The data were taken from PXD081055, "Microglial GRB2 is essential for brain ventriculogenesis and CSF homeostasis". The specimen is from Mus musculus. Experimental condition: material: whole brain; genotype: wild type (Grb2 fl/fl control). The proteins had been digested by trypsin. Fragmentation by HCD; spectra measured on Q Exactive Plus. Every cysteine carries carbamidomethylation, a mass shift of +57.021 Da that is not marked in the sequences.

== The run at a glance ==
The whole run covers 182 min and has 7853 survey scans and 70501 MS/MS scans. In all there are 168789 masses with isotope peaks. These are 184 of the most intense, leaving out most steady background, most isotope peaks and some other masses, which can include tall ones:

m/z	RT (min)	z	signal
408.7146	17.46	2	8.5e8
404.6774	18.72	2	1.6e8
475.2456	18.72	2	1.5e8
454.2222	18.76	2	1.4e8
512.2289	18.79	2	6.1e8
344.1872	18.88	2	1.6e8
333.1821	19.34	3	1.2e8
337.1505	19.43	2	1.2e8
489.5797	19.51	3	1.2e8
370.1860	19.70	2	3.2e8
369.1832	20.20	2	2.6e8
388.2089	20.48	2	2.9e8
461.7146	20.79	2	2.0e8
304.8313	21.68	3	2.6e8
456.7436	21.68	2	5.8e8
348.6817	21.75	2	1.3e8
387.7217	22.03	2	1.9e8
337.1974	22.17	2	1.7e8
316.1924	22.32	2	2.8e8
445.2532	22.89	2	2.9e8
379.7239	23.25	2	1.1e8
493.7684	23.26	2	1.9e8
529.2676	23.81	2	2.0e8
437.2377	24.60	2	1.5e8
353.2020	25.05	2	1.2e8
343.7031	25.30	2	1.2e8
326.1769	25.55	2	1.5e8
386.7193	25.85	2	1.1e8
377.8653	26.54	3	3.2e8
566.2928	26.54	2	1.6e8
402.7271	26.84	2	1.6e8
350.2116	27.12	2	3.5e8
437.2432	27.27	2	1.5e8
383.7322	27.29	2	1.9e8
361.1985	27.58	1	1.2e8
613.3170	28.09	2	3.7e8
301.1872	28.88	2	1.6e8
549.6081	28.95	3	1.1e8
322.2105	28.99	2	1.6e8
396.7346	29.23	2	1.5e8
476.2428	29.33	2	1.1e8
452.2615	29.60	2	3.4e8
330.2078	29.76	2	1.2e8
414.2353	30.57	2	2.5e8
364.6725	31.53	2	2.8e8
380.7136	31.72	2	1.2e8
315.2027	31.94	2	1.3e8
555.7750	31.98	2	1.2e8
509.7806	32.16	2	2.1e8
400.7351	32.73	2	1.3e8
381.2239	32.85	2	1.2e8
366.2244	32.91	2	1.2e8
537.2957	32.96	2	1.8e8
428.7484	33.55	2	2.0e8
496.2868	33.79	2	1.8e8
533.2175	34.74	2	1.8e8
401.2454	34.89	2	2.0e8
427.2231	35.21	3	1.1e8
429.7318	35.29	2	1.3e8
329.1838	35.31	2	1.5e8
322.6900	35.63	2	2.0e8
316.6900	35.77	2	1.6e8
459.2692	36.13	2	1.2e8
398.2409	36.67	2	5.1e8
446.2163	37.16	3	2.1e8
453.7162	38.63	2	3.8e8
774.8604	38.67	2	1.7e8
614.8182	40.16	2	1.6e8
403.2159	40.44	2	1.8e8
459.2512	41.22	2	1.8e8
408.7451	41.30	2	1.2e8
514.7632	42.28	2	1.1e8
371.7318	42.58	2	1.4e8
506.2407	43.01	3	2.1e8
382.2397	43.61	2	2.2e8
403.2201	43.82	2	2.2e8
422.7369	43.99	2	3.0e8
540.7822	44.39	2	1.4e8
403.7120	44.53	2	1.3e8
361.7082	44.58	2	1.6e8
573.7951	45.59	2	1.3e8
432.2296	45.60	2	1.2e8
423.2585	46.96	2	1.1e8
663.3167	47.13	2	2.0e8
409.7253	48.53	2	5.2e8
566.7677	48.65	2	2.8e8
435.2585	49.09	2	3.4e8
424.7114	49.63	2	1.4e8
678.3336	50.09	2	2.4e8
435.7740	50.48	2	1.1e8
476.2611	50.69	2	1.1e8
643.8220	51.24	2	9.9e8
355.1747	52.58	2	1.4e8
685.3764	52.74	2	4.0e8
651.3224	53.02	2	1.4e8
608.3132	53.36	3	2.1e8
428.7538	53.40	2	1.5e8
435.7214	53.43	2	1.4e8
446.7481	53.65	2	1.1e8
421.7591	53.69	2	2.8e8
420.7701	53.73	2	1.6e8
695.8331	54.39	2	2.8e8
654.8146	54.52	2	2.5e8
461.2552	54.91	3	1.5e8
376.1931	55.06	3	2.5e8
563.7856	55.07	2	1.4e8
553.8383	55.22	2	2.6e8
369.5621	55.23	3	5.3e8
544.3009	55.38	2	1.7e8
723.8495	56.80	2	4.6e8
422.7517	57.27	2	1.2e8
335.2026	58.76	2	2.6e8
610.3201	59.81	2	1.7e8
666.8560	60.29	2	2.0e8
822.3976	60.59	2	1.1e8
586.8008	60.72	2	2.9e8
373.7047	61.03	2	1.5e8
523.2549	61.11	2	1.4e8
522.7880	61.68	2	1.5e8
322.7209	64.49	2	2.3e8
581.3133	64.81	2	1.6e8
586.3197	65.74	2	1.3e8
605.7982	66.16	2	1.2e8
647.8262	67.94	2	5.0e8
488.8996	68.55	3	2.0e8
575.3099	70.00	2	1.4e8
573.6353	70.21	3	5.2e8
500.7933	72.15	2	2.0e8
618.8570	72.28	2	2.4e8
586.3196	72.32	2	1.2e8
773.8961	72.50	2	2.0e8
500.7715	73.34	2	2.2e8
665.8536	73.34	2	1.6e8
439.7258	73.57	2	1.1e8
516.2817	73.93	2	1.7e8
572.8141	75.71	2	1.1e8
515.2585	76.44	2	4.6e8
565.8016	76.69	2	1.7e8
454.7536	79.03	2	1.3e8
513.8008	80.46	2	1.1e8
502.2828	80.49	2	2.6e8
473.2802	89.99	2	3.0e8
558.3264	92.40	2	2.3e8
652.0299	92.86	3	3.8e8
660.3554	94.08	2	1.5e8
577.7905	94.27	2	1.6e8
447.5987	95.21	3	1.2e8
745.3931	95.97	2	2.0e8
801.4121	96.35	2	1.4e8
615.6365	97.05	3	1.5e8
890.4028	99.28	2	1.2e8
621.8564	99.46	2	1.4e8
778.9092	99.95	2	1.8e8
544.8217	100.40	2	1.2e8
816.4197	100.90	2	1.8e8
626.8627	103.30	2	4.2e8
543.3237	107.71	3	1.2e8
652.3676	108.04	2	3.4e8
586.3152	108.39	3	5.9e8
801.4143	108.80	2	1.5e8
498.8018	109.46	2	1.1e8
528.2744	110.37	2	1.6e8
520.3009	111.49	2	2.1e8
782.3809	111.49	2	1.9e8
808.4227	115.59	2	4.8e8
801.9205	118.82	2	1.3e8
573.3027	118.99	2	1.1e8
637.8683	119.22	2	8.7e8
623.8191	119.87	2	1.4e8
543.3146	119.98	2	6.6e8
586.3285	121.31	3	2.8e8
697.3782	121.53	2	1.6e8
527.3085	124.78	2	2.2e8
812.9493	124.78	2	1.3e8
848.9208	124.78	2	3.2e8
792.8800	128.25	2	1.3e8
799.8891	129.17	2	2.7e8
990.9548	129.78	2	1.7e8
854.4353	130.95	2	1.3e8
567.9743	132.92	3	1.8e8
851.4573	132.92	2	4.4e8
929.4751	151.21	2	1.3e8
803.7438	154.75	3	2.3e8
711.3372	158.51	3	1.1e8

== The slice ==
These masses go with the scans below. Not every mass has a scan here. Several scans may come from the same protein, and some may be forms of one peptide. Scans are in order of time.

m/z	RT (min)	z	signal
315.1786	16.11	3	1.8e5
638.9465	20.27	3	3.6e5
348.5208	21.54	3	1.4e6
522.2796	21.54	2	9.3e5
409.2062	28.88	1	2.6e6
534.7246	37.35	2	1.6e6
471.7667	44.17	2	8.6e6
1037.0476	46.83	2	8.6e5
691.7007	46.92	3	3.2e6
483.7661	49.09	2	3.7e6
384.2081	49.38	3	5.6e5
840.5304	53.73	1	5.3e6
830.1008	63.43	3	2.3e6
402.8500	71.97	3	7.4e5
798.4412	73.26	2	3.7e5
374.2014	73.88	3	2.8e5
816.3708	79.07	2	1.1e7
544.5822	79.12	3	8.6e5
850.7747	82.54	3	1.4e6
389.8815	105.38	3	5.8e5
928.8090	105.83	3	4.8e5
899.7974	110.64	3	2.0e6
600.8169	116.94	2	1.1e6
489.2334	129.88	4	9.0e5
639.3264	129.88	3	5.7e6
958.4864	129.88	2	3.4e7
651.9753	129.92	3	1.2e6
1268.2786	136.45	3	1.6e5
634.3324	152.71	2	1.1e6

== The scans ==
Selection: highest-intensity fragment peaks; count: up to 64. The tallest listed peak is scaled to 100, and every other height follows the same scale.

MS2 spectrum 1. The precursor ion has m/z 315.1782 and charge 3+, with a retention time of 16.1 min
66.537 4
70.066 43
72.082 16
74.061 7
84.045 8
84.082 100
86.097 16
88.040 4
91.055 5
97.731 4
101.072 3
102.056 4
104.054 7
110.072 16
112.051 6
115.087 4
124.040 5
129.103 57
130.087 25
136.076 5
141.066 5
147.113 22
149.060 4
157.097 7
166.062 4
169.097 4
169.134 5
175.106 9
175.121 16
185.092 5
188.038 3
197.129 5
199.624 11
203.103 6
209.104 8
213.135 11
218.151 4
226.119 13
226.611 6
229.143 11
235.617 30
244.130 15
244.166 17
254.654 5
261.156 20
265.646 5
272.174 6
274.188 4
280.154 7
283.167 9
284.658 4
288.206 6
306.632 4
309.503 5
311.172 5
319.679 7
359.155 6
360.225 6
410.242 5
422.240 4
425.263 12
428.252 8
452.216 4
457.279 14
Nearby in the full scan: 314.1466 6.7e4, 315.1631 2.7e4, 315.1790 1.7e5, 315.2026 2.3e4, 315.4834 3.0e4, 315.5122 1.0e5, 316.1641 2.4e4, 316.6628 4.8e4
Marked peaks:
70.07 immonium P
72.08 immonium V
74.06 y1++
84.08 immonium K-NH3
88.04 immonium D
129.10 y1-H2O+
130.09 y1-NH3+
147.11 y1+
226.12 b2-H2O+
229.14 y4++
235.62 b4-NH3++
244.13 b2+
261.16 y2+
309.50 precursor-NH3+++
311.17 internal-PVN
359.16 internal-DKD
360.23 y3+
457.28 y4+
Best match: KDKDPVNK
Est. probability: 99%
Source protein: Small ribosomal subunit protein eS25 (Rps25, P62852)

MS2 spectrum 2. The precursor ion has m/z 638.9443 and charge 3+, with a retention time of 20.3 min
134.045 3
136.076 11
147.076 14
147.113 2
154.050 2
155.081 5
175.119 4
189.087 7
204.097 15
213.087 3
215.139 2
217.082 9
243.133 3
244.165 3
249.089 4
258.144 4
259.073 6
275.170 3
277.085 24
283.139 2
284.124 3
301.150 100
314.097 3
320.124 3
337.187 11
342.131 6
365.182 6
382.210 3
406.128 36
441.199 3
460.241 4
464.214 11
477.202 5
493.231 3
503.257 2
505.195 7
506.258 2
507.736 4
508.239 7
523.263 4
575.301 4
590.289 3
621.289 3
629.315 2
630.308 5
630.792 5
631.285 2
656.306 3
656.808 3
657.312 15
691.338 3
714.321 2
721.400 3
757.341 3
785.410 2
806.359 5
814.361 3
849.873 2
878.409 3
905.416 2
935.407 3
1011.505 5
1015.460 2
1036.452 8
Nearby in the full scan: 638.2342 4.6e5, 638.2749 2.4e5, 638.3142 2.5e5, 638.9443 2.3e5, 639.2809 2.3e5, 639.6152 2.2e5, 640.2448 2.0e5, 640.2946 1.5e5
Marked peaks:
175.12 y1+
189.09 a2+
217.08 b2+
506.26 y9++
656.31 y12++
656.81 y12++ isotope
657.31 y6+
757.34 y14++
785.41 y7+
814.36 y15++
849.87 y16++
1011.51 y9+
Best match: SEANSN(deam)GENPEKPGCPAR
Est. probability: 80%
Other possibilities: SEANSNGEN(deam)PEKPGCPAR (5%)
The doubt is over which residue is modified.
Source protein: G protein-regulated inducer of neurite outgrowth 3 (Gprin3, Q8BWS5)

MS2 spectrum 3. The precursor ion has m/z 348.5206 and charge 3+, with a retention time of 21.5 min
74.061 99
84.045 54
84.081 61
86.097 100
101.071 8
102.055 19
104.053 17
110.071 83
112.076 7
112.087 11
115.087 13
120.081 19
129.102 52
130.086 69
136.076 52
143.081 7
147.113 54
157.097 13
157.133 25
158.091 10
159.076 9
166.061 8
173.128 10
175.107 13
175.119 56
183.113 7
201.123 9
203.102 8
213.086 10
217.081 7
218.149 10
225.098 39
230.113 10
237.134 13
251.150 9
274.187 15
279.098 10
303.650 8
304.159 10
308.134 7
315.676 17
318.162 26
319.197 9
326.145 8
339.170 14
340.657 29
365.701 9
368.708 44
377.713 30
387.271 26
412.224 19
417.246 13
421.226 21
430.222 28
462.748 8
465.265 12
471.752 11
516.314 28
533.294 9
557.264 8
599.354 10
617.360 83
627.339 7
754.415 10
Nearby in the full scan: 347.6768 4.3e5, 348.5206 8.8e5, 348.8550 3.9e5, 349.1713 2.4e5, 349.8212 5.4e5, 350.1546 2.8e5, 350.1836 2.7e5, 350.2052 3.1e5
Marked peaks:
74.06 a1+
84.05 immonium E-H2O
86.10 immonium L/I
102.06 immonium E
110.07 immonium H
112.09 immonium R-NH3
158.09 y1-NH3+
175.11 a2+
175.12 y1+
203.10 b2+
225.10 internal-SH
274.19 y2+
308.13 internal-TSH-H2O
326.15 internal-TSH
368.71 y6-H2O++
377.71 y6++
387.27 y3+
412.22 y7-H2O++
421.23 y7++
462.75 y8-H2O++
471.75 y8++
516.31 y4+
599.35 y5-H2O+
617.36 y5+
754.42 y6+
Best match: TTSHTELVR
Est. probability: 99%
Source protein: Seizure 6-like protein (Sez6l, Q6P1D5)

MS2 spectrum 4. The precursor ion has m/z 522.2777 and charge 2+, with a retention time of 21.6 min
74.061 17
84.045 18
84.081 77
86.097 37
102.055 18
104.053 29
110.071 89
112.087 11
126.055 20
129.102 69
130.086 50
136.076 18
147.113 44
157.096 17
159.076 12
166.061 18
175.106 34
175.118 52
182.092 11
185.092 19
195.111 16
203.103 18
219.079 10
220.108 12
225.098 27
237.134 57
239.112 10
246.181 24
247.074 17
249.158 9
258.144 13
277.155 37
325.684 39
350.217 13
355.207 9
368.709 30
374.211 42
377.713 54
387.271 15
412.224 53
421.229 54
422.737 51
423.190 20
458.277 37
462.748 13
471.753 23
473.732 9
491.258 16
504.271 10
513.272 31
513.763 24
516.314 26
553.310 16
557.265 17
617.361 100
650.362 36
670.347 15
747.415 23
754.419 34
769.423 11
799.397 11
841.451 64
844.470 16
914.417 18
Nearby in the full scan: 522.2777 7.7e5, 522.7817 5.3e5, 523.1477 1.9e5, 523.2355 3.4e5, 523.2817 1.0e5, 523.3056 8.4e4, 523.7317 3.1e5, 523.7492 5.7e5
Same neutral mass as scan 3, at another charge and at about the same time. The peaks in common include that scan's y1+, y3+, y4+, y5+, y6+, y6++, y7++ and y8++.
Marked peaks:
74.06 a1+
84.05 immonium E-H2O
86.10 immonium L/I
102.06 immonium E
110.07 immonium H
112.09 immonium R-NH3
175.11 a2+
175.12 y1+
185.09 b2-H2O+
203.10 b2+
225.10 internal-SH
239.11 internal-HT
368.71 y6-H2O++
377.71 y6++
387.27 y3+
412.22 y7-H2O++
421.23 y7++
462.75 y8-H2O++
471.75 y8++
513.27 precursor-H2O++
513.76 precursor-NH3++
516.31 y4+
617.36 y5+
754.42 y6+
841.45 y7+
Best match: TTSHTELVR
Est. probability: 99%
Source protein: Seizure 6-like protein (Sez6l, Q6P1D5)
Apparently also in the isolation window: MDEISDHAK, charge 2, m/z 523.24; its peaks: y1+ 147.11, b2+ 247.07, y3+ 355.21, y5+ 557.27, y6+ 670.35, y7+ 799.40, y8+ 914.42

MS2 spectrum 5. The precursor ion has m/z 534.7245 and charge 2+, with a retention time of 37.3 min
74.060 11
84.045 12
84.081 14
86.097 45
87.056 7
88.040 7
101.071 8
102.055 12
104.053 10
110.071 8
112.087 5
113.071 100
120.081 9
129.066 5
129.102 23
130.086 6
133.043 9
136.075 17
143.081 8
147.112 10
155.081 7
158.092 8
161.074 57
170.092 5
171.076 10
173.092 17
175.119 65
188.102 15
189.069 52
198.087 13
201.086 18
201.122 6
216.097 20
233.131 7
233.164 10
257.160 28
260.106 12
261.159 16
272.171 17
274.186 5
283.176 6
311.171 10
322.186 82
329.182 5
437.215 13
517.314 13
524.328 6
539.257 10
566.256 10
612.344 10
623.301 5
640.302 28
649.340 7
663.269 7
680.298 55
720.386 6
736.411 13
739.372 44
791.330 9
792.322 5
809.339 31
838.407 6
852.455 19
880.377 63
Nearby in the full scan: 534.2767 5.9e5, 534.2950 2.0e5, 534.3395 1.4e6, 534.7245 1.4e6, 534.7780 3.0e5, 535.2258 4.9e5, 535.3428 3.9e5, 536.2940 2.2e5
Marked peaks:
84.05 immonium E-H2O
87.06 immonium N
88.04 immonium D
102.06 immonium E
104.05 immonium M
112.09 immonium R-NH3
120.08 immonium F
158.09 y1-NH3+
161.07 a2+
173.09 internal-AE-CO
175.12 y1+
189.07 b2+
201.09 internal-AE
260.11 b3+
322.19 y2+
437.22 y3+
566.26 y4+
663.27 y5-NH3+
680.30 y5+
791.33 y6-H2O+
792.32 y6-NH3+
809.34 y6+
880.38 y7+
Best match: GMAENEDFR
Est. probability: 99%
Source protein: Synapsin-2 (Syn2, Q64332)

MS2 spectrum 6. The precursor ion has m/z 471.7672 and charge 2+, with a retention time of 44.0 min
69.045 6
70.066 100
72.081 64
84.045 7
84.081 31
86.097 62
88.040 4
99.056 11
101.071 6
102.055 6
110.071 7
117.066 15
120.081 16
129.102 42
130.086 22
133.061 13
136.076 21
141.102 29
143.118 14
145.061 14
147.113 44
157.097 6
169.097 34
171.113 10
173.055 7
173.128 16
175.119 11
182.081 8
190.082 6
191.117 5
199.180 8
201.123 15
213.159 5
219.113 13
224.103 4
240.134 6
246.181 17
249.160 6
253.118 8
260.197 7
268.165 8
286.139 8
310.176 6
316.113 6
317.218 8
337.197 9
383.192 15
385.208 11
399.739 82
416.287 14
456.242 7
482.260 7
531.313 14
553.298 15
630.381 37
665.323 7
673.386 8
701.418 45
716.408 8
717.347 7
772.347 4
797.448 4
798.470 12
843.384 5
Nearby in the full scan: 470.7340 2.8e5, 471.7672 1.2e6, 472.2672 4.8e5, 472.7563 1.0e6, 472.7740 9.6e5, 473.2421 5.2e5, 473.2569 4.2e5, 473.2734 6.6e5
Marked peaks:
70.07 immonium P
72.08 immonium V
84.08 immonium K-NH3
88.04 immonium D
117.07 a2+
129.10 y1-H2O+
130.09 y1-NH3+
141.10 internal-PA-CO
143.12 internal-AV-CO
145.06 b2+
147.11 y1+
169.10 internal-PA
171.11 internal-AV
224.10 b3-H2O+
246.18 y2+
268.17 internal-PAV
286.14 internal-AVD
317.22 y3+
383.19 internal-PAVD
385.21 internal-AVDV
399.74 y8++
416.29 y4+
482.26 internal-PAVDV
531.31 y5+
553.30 internal-PAVDVA
630.38 y6+
701.42 y7+
798.47 y8+
Best match: GSPAVDVAVK
Est. probability: 99%
Source protein: Transthyretin (Ttr, P07309)

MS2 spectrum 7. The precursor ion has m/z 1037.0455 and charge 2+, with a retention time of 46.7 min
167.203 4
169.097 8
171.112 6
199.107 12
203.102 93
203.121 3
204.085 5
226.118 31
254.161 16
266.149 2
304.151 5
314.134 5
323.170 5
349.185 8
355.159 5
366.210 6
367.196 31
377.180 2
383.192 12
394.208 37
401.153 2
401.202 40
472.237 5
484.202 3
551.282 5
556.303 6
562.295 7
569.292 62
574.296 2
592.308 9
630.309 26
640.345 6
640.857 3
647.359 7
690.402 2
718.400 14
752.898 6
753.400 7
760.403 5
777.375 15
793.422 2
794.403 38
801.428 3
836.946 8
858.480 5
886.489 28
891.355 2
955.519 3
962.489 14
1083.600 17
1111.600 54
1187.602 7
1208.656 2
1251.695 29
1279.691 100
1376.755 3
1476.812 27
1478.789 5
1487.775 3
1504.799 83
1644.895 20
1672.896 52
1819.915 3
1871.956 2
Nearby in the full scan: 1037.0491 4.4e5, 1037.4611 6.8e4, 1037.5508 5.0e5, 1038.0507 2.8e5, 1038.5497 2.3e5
Marked peaks:
169.10 internal-PA
171.11 internal-PT-CO
199.11 internal-PT
203.10 y2+
226.12 internal-PQ
254.16 b2+
266.15 internal-PPA
304.15 y3+
323.17 internal-PQP
367.20 internal-PAPT
383.19 y4-H2O+
394.21 internal-PPAQ
401.20 y4+
472.24 y5+
551.28 y6-H2O+
556.30 b11++
562.30 internal-PPPAQA
569.29 y6+
592.31 internal-PQPAPT
640.35 b13++
647.36 b6+
690.40 a7+
718.40 b7+
752.90 b15++
753.40 b15++ isotope
777.38 y8-NH3+
794.40 y8+
801.43 b16++
836.95 b17++
886.49 b9+
962.49 y10+
1083.60 a11+
1111.60 b11+
1187.60 y12+
1208.66 b12+
1251.70 a13+
1279.69 b13+
1376.76 b14+
1476.81 a15+
1487.78 b15-NH3+
1504.80 b15+
1644.90 a17+
1672.90 b17+
1819.92 y19+
Best match: RPPPAQAPAPQPAPQPAPTPS
Est. probability: 99%
Source protein: Synapsin-2 (Syn2, Q64332)

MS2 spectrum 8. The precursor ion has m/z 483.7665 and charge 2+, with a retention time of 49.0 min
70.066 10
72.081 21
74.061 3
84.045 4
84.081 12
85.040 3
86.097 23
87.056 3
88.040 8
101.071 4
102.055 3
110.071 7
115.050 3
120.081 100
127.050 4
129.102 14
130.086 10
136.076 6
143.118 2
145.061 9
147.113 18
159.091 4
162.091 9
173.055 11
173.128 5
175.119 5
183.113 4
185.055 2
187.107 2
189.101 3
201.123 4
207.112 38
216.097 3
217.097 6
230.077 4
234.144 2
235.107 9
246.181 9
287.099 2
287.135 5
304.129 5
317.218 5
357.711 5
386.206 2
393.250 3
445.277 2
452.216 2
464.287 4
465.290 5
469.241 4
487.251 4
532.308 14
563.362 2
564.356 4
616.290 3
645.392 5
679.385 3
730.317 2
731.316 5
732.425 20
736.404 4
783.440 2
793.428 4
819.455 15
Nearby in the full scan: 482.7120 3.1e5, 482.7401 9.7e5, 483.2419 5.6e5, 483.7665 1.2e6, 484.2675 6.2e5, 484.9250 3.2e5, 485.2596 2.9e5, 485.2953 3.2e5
Marked peaks:
72.08 immonium V
84.05 immonium Q-NH3
84.08 immonium K-NH3
86.10 immonium L/I
101.07 immonium Q
120.08 immonium F
129.10 y1-H2O+
130.09 y1-NH3+
147.11 y1+
173.13 internal-SL-CO
183.11 internal-SL-H2O
201.12 internal-SL
207.11 a2+
216.10 internal-SQ
217.10 b2-H2O+
235.11 b2+
246.18 y2+
287.14 internal-SQA
304.13 b3-H2O+
317.22 y3+
357.71 y7-H2O++
386.21 internal-SQAV
445.28 y4+
532.31 y5+
645.39 y6+
732.43 y7+
819.46 y8+
Best match: FSSLSQAVK
Est. probability: 99%
Source protein: Synapsin-2 (Syn2, Q64332)

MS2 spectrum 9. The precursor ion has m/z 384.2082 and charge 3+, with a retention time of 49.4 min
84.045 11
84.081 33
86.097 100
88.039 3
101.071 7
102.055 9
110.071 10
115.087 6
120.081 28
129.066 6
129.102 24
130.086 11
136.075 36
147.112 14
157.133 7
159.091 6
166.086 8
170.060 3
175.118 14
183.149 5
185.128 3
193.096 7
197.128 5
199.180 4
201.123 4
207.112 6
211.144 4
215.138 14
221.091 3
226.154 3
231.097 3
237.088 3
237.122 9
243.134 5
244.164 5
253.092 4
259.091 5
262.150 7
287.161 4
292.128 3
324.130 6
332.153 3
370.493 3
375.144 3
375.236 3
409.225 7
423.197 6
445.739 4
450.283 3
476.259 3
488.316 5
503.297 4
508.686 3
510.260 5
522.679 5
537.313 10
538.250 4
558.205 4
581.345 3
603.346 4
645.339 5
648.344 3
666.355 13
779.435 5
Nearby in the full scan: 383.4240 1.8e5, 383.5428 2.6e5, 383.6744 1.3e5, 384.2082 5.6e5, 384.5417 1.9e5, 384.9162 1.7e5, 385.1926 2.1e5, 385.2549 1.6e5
Marked peaks:
84.05 immonium E-H2O
84.08 immonium K-NH3
86.10 immonium L/I
102.06 immonium E
120.08 immonium F
129.10 y1-H2O+
130.09 y1-NH3+
147.11 y1+
215.14 a2+
243.13 b2+
445.74 y7-H2O++
450.28 y3+
510.26 y8-H2O++
537.31 y4+
648.34 y5-H2O+
666.36 y5+
779.44 y6+
Best match: LEEIESFRK
Est. probability: 99%
Source protein: ERC protein 2 (Erc2, Q6PH08)

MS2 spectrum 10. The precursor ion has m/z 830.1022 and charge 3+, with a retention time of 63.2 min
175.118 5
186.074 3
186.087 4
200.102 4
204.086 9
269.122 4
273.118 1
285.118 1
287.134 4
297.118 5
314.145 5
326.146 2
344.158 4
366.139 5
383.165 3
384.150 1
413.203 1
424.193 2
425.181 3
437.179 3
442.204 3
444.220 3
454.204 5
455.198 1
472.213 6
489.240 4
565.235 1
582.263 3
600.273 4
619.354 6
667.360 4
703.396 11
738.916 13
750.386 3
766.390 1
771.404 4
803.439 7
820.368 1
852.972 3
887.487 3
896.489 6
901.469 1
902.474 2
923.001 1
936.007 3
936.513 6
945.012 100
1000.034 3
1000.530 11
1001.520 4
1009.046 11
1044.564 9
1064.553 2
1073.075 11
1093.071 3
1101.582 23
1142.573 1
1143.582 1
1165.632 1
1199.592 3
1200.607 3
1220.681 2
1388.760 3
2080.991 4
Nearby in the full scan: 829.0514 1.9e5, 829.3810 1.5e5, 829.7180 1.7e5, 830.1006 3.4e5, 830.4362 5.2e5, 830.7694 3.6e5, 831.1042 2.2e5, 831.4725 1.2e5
Marked peaks:
175.12 y1+
186.09 internal-QG
200.10 internal-AQ
269.12 b3-H2O+
287.13 b3+
314.15 internal-AQGG
326.15 b4-H2O+
344.16 b4+
383.17 b5-H2O+
384.15 b5-NH3+
413.20 internal-PSVE
444.22 a6+
454.20 b6-H2O+
472.21 b6+
582.26 b7-H2O+
600.27 b7+
619.35 y11++
703.40 y13++
738.92 y14++
803.44 y15++
852.97 y16++
887.49 y8+
896.49 y17++
936.01 y18-H2O++
936.51 y18-NH3++
945.01 y18++
1000.03 y19-H2O++
1000.53 y19-NH3++
1009.05 y19++
1044.56 y20++
1064.55 y21-NH3++
1073.08 y21++
1093.07 y22-NH3++
1101.58 y22++
1220.68 y11-NH3+
1388.76 y13-NH3+
Best match: SAQGGAQPSVEAPAPPRPTATQLTR
Est. probability: 99%
Source protein: Mitochondrial glutamate carrier 1 (Slc25a22, Q9D6M3)

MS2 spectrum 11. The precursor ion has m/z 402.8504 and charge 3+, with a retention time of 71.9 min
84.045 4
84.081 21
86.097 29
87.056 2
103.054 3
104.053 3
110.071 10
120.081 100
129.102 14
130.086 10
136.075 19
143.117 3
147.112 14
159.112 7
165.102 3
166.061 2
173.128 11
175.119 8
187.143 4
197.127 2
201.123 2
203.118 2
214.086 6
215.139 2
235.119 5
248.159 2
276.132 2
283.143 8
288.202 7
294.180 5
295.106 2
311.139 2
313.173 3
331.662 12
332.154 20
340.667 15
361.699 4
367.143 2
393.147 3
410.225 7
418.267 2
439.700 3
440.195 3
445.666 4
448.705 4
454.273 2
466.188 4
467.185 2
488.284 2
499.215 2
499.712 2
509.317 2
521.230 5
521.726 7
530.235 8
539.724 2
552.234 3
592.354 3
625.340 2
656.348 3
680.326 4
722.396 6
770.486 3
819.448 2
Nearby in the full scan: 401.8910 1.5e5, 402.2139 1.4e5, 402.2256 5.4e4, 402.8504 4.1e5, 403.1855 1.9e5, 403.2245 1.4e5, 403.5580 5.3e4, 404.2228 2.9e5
Marked peaks:
84.08 immonium K-NH3
120.08 immonium F
129.10 y1-H2O+
130.09 y1-NH3+
136.08 immonium Y
147.11 y1+
159.11 y3++
197.13 internal-PV
283.14 a2+
311.14 b2+
331.66 y6-H2O++
332.15 y6-NH3++
340.67 y6++
439.70 y8-H2O++
440.20 y8-NH3++
448.71 y8++
467.19 y4-NH3+
521.23 y9-H2O++
521.73 y9-NH3++
530.24 y9++
680.33 y6+
Best match: FYTDPVEAVK plus a calcium ion in place of two protons (+37.947 Da), site not determined
Est. probability: 90%
Source protein: Succinyl-CoA:3-ketoacid coenzyme A transferase 1, mitochondrial (Oxct1, Q9D0K2)

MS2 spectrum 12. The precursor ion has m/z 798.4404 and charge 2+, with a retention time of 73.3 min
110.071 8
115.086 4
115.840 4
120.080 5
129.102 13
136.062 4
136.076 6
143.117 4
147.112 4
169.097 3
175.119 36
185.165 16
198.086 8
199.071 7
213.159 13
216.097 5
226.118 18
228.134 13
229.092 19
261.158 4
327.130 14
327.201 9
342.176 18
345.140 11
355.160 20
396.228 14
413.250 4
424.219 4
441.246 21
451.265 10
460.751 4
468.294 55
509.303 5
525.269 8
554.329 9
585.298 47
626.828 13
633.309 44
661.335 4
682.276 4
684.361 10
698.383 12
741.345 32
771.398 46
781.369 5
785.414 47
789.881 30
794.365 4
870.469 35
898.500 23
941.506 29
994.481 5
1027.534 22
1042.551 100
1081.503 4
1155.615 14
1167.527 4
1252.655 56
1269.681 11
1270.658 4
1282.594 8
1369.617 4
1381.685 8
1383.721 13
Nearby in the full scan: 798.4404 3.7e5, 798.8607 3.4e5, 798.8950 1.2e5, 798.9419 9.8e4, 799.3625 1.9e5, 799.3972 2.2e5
Marked peaks:
175.12 y1+
185.17 a2+
213.16 b2+
228.13 internal-IN
229.09 internal-NN
327.20 b3+
342.18 internal-INN
413.25 a4+
424.22 b4-NH3+
441.25 b4+
451.27 y4-NH3+
468.29 y4+
554.33 b5+
626.83 y12-NH3++
684.36 y6+
771.40 y7+
870.47 y8+
941.51 y9+
1042.55 y10+
1252.66 y12-NH3+
1269.68 y12+
1383.72 y13+
Best match: VINNITAVSSEPPVR
Est. probability: 99%
Source protein: G protein-regulated inducer of neurite outgrowth 3 (Gprin3, Q8BWS5)
Apparently also in the isolation window: QSEPQEISLPSPER, charge 2, m/z 798.90; its peaks: b2+ 216.10, b3+ 345.14, y5+ 585.30, y6+ 698.38, y7+ 785.41, y8+ 898.50, y9+ 1027.53, y12+ 1381.69

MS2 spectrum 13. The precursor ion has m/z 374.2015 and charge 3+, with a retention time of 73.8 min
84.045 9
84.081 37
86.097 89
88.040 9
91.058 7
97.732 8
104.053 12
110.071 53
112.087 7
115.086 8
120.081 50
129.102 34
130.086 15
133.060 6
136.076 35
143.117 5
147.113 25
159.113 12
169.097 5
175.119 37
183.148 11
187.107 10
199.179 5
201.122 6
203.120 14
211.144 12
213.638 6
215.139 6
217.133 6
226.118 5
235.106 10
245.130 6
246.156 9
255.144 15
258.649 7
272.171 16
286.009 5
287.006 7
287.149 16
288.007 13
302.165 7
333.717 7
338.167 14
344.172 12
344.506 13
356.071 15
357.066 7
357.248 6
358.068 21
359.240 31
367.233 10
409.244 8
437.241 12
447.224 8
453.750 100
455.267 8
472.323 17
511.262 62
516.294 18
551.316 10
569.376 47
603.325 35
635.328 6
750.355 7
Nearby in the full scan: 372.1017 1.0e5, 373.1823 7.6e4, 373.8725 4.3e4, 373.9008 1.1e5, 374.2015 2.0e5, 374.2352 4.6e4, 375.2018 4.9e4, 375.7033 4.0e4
Marked peaks:
88.04 immonium D
112.09 immonium R-NH3
120.08 immonium F
175.12 y1+
187.11 a2+
255.14 y2-NH3+
272.17 y2+
302.17 y5++
453.75 y7++
511.26 y8++
603.33 y5+
Best match: VDFRPSFPR
Est. probability: 99%
Source protein: VPS10 domain-containing receptor SorCS2 (Sorcs2, Q9EPR5)

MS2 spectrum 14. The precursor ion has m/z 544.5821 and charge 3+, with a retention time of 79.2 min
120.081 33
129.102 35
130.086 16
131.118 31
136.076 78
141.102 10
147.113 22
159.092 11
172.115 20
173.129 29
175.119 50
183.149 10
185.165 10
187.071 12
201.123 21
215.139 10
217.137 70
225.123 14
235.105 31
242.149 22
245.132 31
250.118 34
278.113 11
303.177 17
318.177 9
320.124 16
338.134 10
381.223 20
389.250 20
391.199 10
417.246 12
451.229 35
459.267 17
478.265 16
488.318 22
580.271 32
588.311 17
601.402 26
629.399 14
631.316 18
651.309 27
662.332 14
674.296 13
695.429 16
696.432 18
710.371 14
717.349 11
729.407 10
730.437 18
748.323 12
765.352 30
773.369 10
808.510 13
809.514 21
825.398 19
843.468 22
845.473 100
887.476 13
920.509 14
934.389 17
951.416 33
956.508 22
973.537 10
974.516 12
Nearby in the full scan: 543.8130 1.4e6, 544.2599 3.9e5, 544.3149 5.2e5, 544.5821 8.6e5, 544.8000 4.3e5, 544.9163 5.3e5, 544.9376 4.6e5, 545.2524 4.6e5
Marked peaks:
120.08 immonium F
136.08 immonium Y
175.12 y1+
217.14 a2+
245.13 b2+
320.12 internal-SSY-H2O
338.13 internal-SSY
451.23 y3+
580.27 y4+
651.31 y5+
748.32 y6-NH3+
765.35 y6+
934.39 y8-NH3+
951.42 y8+
Best match: MISSYVGENAEFER
Est. probability: 99%
Source protein: Succinyl-CoA:3-ketoacid coenzyme A transferase 1, mitochondrial (Oxct1, Q9D0K2)

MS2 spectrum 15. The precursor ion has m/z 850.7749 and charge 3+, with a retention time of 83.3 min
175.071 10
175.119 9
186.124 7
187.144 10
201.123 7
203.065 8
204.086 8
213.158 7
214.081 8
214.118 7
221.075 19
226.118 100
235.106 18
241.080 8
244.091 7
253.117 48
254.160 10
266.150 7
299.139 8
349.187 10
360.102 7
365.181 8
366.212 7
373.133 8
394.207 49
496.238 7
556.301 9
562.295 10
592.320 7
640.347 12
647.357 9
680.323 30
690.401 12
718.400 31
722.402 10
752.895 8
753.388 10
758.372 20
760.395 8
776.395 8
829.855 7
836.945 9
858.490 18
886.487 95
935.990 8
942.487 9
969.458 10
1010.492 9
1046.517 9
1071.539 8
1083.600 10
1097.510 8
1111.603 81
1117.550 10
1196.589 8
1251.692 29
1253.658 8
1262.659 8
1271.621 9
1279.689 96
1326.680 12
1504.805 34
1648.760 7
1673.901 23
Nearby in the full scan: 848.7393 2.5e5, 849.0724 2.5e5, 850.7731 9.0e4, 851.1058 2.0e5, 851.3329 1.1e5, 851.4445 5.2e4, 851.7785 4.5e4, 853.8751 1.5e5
Against scan 7, this peptide measures about 477.23 Da heavier. Shared peaks include that scan's b9+, b11+, b11++, b13+, b13++, b15+, b15++ and b17++. Shifted by that mass: that scan's y2+ to 680.32 (y7+ here), y6+ to 1046.52 (y11+ here), y8+ to 1271.62 (y13+ here).
Marked peaks:
175.07 internal-SS
226.12 internal-PQ
235.11 y2-H2O+
253.12 y2+
254.16 b2+
266.15 internal-PPA
394.21 internal-PPAQ
496.24 y5+
556.30 b11++
562.30 internal-PPPAQA
640.35 b13++
647.36 b6+
680.32 y7+
690.40 a7+
718.40 b7+
752.90 b15++
836.95 b17++
858.49 a9+
886.49 b9+
935.99 b19++
1046.52 y11+
1083.60 a11+
1111.60 b11+
1251.69 a13+
1262.66 b13-NH3+
1271.62 y13+
1279.69 b13+
1504.81 b15+
Best match: RPPPAQAPAPQPAPQPAPTPSVGSSF
Est. probability: 90%
Source protein: Synapsin-2 (Syn2, Q64332)

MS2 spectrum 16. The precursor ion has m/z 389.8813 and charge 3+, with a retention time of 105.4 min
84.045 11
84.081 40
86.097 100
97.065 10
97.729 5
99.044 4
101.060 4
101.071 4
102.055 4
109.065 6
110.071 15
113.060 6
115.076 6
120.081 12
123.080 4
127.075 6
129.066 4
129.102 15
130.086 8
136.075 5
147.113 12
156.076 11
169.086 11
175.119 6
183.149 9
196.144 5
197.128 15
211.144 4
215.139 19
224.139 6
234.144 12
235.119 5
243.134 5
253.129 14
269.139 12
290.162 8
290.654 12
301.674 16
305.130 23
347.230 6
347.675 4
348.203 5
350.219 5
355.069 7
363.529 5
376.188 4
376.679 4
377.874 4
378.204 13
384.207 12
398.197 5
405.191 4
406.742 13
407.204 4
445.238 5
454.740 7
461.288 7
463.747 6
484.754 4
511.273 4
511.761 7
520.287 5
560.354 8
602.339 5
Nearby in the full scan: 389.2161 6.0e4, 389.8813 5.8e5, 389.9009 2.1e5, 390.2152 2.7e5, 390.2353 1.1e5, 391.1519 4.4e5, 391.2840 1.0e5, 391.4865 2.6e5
Marked peaks:
84.05 immonium Q-NH3
84.08 immonium K-NH3
86.10 immonium L/I
101.07 a1+
109.07 y2-NH3++
129.10 y1-H2O+
130.09 y1-NH3+
147.11 y1+
215.14 y4-NH3++
224.14 b2-H2O+
234.14 y2+
347.23 y3+
347.68 y6-H2O++
384.21 precursor-NH3+++
398.20 y7-H2O++
407.20 y7++
454.74 y8-H2O++
463.75 y8++
520.29 y9++
Best match: QLITDLVISK with a calcium ion in place of two protons (+37.947 Da) (unlocalised)
Est. probability: 90%
Source protein: Synapsin-2 (Syn2, Q64332)

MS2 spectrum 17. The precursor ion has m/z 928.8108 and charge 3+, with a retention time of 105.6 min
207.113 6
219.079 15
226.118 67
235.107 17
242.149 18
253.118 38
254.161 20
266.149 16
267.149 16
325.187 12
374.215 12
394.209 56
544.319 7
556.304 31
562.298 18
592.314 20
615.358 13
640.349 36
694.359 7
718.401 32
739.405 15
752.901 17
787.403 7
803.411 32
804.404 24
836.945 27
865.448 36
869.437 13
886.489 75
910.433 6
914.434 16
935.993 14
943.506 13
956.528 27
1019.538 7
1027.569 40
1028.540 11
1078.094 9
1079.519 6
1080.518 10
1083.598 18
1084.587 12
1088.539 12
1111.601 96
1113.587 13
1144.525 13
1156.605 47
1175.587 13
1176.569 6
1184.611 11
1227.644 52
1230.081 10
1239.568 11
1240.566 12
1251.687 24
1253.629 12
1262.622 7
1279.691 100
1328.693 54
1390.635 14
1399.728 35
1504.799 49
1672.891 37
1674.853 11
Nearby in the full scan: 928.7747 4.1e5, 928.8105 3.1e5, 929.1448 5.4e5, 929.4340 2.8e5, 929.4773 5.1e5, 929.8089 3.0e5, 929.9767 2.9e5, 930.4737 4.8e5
Relative to scan 15, this peptide measures about 234.11 Da heavier. The peaks in common include that scan's b11+, b11++, b13+, b13++, b15+, b15++, b17++ and b19++. Shifted by that mass: scan 15's y7+ to 914.43 (y9+ here).
Marked peaks:
226.12 internal-PQ
235.11 y2-H2O+
253.12 y2+
254.16 b2+
266.15 internal-PPA
394.21 internal-PPAQ
556.30 b11++
562.30 internal-PPPAQA
640.35 b13++
718.40 b7+
752.90 b15++
836.95 b17++
886.49 b9+
914.43 y9+
935.99 b19++
1019.54 b21-NH3++
1111.60 b11+
1184.61 b25-NH3++
1279.69 b13+
1504.80 b15+
1672.89 b17+
Best match: RPPPAQAPAPQPAPQPAPTPSVGSSFFS
Est. probability: 90%
Source protein: Synapsin-2 (Syn2, Q64332)

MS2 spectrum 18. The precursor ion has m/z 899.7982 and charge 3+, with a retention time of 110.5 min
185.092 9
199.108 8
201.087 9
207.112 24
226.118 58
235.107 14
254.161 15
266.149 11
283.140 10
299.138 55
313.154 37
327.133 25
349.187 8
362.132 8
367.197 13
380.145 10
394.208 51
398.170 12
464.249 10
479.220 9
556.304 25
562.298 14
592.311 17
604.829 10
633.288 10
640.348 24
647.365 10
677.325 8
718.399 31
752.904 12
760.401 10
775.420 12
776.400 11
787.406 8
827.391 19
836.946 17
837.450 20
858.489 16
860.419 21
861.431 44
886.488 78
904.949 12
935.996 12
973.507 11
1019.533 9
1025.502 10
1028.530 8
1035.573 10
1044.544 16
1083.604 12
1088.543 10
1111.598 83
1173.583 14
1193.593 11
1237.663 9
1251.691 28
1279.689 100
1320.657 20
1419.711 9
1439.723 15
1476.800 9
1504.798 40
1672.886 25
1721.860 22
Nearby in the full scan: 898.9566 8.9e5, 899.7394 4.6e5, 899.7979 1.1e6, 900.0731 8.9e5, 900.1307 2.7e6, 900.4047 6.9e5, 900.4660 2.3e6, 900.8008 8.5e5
Against scan 17, this peptide measures about 87.04 Da lighter. The peaks in common include scan 17's b11++, b13+, b13++, b15+, b15++, b17+, b17++ and b19++. Shifted by that mass: that scan's y9+ to 827.39 (y8+ here).
Marked peaks:
185.09 internal-PS
199.11 internal-PT
207.11 internal-SF-CO
226.12 internal-PQ
235.11 internal-SF
254.16 b2+
266.15 internal-PPA
313.15 y2+
367.20 internal-PAPT
394.21 internal-PPAQ
464.25 internal-PAPTP
556.30 b11++
562.30 internal-PPPAQA
592.31 internal-PQPAPT
604.83 b12++
640.35 b13++
647.37 b6+
718.40 b7+
752.90 b15++
827.39 y8+
836.95 b17++
837.45 b17++ isotope
858.49 a9+
886.49 b9+
936.00 b19++
1019.53 b21-NH3++
1083.60 a11+
1111.60 b11+
1251.69 a13+
1279.69 b13+
1476.80 a15+
1504.80 b15+
1672.89 b17+
Best match: RPPPAQAPAPQPAPQPAPTPSVGSSFF
Est. probability: 90%
Source protein: Synapsin-2 (Syn2, Q64332)

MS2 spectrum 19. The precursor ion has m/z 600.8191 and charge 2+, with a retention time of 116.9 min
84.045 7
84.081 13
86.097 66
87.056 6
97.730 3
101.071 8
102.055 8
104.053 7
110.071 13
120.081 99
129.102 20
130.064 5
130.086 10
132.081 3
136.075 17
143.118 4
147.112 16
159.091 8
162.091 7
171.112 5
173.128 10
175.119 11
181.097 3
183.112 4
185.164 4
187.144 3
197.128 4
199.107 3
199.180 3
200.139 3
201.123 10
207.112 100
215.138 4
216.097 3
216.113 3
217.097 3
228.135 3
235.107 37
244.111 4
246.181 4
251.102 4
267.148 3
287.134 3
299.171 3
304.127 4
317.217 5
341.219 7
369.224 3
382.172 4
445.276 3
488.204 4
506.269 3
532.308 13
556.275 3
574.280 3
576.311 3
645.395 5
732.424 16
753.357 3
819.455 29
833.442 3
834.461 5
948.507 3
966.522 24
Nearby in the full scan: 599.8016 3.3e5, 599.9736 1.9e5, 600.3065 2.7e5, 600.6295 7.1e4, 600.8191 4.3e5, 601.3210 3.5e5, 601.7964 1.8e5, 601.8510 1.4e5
Compared with scan 8, the neutral mass is about 234.11 Da heavier. Recurring here: scan 8's y1+, y2+, y3+, y4+, y5+, y6+, y7+ and y8+.
Marked peaks:
84.05 immonium Q-NH3
84.08 immonium K-NH3
86.10 immonium L/I
101.07 immonium Q
120.08 immonium F
129.10 y1-H2O+
130.09 y1-NH3+
143.12 internal-AV-CO
147.11 y1+
171.11 internal-AV
173.13 internal-SL-CO
183.11 internal-SL-H2O
201.12 internal-SL
207.11 a2+
216.10 internal-SQ
217.10 b2-H2O+
235.11 b2+
246.18 y2+
287.13 internal-SQA
299.17 internal-QAV
317.22 y3+
382.17 b3+
445.28 y4+
532.31 y5+
645.40 y6+
732.42 y7+
819.46 y8+
948.51 y9-H2O+
966.52 y9+
Best match: SFFSSLSQAVK
Est. probability: 99%
Source protein: Synapsin-2 (Syn2, Q64332)

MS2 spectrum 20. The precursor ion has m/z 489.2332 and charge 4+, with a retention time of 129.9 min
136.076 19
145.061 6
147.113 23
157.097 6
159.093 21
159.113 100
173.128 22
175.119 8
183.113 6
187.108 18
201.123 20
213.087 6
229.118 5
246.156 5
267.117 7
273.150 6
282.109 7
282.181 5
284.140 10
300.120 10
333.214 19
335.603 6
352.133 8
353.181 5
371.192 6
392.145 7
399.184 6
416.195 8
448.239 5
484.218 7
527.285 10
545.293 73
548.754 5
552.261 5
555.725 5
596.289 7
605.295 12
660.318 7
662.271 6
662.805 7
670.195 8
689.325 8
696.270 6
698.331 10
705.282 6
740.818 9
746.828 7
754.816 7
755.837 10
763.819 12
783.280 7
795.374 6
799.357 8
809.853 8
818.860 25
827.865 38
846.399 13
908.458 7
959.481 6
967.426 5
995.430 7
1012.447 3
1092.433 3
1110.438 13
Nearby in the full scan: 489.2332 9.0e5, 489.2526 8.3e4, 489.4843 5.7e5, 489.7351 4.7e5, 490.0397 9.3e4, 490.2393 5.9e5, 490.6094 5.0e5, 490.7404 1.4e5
Marked peaks:
145.06 internal-GS
147.11 y1+
157.10 internal-VG
159.09 immonium W
159.11 internal-SV-CO
173.13 a2+
183.11 b2-H2O+
187.11 internal-SV
201.12 b2+
213.09 internal-DP
273.15 y5++
282.11 internal-PDS-H2O
282.18 b3-H2O+
300.12 internal-PDS
333.21 y3+
399.18 internal-PDSV
448.24 y4+
527.29 y5-H2O+
545.29 y5+
660.32 y6+
662.81 y11++
689.33 y12-H2O++
698.33 y12++
746.83 y13-H2O++
755.84 y13++
783.28 b8+
799.36 y14++
818.86 y15-H2O++
827.87 y15++
846.40 y7+
959.48 y8+
995.43 b10+
Best match: ISVGSDADLVIWDPDSVK + a calcium ion in place of two protons (+37.947 Da) (site open)
Est. probability: 90%
Source protein: Dihydropyrimidinase-related protein 2 (Dpysl2, O08553)

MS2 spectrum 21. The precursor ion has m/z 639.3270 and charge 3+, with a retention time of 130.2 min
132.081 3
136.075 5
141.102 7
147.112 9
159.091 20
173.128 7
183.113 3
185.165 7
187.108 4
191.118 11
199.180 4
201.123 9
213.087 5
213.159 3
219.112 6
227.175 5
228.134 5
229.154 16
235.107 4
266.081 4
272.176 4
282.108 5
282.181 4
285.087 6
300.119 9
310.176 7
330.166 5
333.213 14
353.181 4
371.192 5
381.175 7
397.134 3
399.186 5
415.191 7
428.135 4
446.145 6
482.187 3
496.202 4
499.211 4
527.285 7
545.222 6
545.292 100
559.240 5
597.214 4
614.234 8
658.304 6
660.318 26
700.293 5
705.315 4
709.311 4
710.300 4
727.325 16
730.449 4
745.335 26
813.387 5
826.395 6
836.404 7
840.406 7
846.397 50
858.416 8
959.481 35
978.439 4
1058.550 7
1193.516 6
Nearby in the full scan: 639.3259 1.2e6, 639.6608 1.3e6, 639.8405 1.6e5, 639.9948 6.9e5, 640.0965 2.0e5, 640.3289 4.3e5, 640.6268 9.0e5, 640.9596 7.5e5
Against scan 20, the neutral mass is about 37.94 Da lighter. Recurring here: that scan's b2+, y1+, y3+, y5+, y6+, y7+ and y8+. Moved by the same mass: scan 20's b8+ to 745.34.
Marked peaks:
147.11 y1+
159.09 immonium W
173.13 a2+
183.11 b2-H2O+
185.17 internal-LV-CO
187.11 internal-SV
201.12 b2+
213.09 internal-DP
213.16 internal-LV
229.15 y2-NH3+
282.11 internal-PDS-H2O
282.18 b3-H2O+
300.12 internal-PDS
333.21 y3+
399.19 internal-PDSV
415.19 y7-NH3++
527.29 y5-H2O+
545.29 y5+
660.32 y6+
727.33 b8-H2O+
745.34 b8+
840.41 b9-H2O+
846.40 y7+
858.42 b9+
959.48 y8+
1058.55 y9+
Best match: ISVGSDADLVIWDPDSVK
Est. probability: 99%
Source protein: Dihydropyrimidinase-related protein 2 (Dpysl2, O08553)

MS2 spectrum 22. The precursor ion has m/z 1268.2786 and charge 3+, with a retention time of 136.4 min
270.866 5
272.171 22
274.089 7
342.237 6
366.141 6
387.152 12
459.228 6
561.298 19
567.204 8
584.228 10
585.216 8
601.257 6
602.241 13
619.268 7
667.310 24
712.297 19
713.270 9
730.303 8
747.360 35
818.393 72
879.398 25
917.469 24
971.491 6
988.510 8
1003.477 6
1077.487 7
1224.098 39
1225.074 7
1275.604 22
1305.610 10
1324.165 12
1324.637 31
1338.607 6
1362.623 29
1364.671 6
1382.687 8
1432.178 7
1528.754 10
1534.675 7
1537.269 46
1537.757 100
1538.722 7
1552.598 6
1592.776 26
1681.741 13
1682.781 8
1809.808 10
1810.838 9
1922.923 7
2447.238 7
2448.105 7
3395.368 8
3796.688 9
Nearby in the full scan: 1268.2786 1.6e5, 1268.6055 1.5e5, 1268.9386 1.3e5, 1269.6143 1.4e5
Marked peaks:
272.17 y2+
387.15 b3+
584.23 b5-H2O+
585.22 b5-NH3+
602.24 b5+
667.31 y5+
712.30 b6-H2O+
713.27 b6-NH3+
730.30 b6+
879.40 y7+
1077.49 y9+
1224.10 y24++
1275.60 y11+
1324.17 y26++
1338.61 b12-H2O+
1362.62 y12+
1432.18 y28++
1528.75 y30-NH3++
1534.68 y14+
1537.27 y30++
1592.78 y31-NH3++
1681.74 y15+
1809.81 y17+
1922.92 y18+
Best match: QEESQQPLTDLSPAGVTVLGAFGDSPTPTPDHEEPR
Est. probability: 90%
Source protein: PILR alpha-associated neural protein (Pianp, Q6P1B3)

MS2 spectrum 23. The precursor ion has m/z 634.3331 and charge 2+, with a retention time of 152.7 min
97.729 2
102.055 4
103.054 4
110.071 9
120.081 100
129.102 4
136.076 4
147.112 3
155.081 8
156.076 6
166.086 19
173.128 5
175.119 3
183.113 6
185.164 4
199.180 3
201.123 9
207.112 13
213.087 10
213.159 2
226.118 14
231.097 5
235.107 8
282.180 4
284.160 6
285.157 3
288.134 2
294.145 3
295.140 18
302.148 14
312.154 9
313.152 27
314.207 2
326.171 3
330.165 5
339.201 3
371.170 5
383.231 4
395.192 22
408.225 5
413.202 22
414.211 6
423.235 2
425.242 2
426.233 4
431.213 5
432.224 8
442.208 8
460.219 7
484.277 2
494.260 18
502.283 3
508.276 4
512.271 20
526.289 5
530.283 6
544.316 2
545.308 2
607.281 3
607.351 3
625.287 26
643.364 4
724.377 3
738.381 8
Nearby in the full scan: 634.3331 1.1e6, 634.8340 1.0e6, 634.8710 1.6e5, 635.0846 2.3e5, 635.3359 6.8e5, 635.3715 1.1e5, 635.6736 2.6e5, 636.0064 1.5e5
Marked peaks:
102.06 a1+
120.08 immonium F
155.08 internal-PG
166.09 y1+
173.13 internal-TV-CO
183.11 internal-TV-H2O
185.16 internal-VL-CO
201.12 internal-TV
207.11 internal-SF-CO
213.09 b2-H2O+
213.16 internal-VL
226.12 internal-PGA
231.10 b2+
235.11 internal-SF
312.15 b3-H2O+
313.15 y2+
314.21 internal-TVL
330.17 b3+
339.20 internal-LPGA
413.20 b4-H2O+
431.21 b4+
460.22 internal-PGASF
502.28 a5+
512.27 b5-H2O+
530.28 b5+
607.28 y6-H2O+
643.36 b6+
738.38 y7+
Best match: ETVTVLPGASFF
Est. probability: 99%
Source protein: Succinyl-CoA:3-ketoacid coenzyme A transferase 1, mitochondrial (Oxct1, Q9D0K2)

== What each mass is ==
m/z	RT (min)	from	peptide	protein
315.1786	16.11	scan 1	KDKDPVNK	Rps25
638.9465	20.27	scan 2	SEANSN(deam)GENPEKPGCPAR (site uncertain)	Gprin3
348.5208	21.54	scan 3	TTSHTELVR	Sez6l
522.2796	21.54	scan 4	TTSHTELVR	Sez6l
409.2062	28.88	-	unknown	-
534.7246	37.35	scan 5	GMAENEDFR	Syn2
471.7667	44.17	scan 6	GSPAVDVAVK	Ttr
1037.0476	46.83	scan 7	RPPPAQAPAPQPAPQPAPTPS	Syn2
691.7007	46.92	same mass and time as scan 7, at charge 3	RPPPAQAPAPQPAPQPAPTPS	Syn2
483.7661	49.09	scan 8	FSSLSQAVK	Syn2
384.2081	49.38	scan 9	LEEIESFRK	Erc2
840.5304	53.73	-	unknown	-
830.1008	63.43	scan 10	SAQGGAQPSVEAPAPPRPTATQLTR	Slc25a22
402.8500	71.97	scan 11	FYTDPVEAVK with a calcium ion in place of two protons (+37.947 Da) (unlocalised)	Oxct1
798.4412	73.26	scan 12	VINNITAVSSEPPVR	Gprin3
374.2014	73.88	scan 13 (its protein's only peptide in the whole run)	VDFRPSFPR	Sorcs2 (rests on one peptide)
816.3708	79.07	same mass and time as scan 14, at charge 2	MISSYVGENAEFER	Oxct1
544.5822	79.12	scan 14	MISSYVGENAEFER	Oxct1
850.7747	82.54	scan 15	RPPPAQAPAPQPAPQPAPTPSVGSSF	Syn2
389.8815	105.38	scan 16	QLITDLVISK with a calcium ion in place of two protons (+37.947 Da) (unlocalised)	Syn2
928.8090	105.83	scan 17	RPPPAQAPAPQPAPQPAPTPSVGSSFFS	Syn2
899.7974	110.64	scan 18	RPPPAQAPAPQPAPQPAPTPSVGSSFF	Syn2
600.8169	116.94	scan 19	SFFSSLSQAVK	Syn2
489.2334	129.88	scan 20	ISVGSDADLVIWDPDSVK + a calcium ion in place of two protons (+37.947 Da) (site open)	Dpysl2
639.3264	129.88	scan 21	ISVGSDADLVIWDPDSVK	Dpysl2
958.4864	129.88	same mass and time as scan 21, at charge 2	ISVGSDADLVIWDPDSVK	Dpysl2
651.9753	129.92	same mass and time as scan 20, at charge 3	ISVGSDADLVIWDPDSVK + a calcium ion in place of two protons (+37.947 Da) (site open)	Dpysl2
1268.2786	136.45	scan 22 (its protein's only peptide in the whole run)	QEESQQPLTDLSPAGVTVLGAFGDSPTPTPDHEEPR	Pianp (rests on one peptide)
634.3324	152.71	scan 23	ETVTVLPGASFF	Oxct1

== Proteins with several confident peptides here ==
- Scans 2 and 12: 2 peptides of G protein-regulated inducer of neurite outgrowth 3 (Gprin3, Q8BWS5). These scans cover residues 156-173 and 218-232 of its 763 residues.
- Scans 5, 7, 8, 15, 16, 17, 18 and 19: 8 peptides of Synapsin-2 (Syn2, Q64332). These scans cover residues 59-93, 192-200 and 405-414 of its 586 residues.
- Scans 11, 14 and 23: 3 peptides of Succinyl-CoA:3-ketoacid coenzyme A transferase 1, mitochondrial (Oxct1, Q9D0K2). These scans cover residues 42-51, 111-124 and 369-380 of its 520 residues.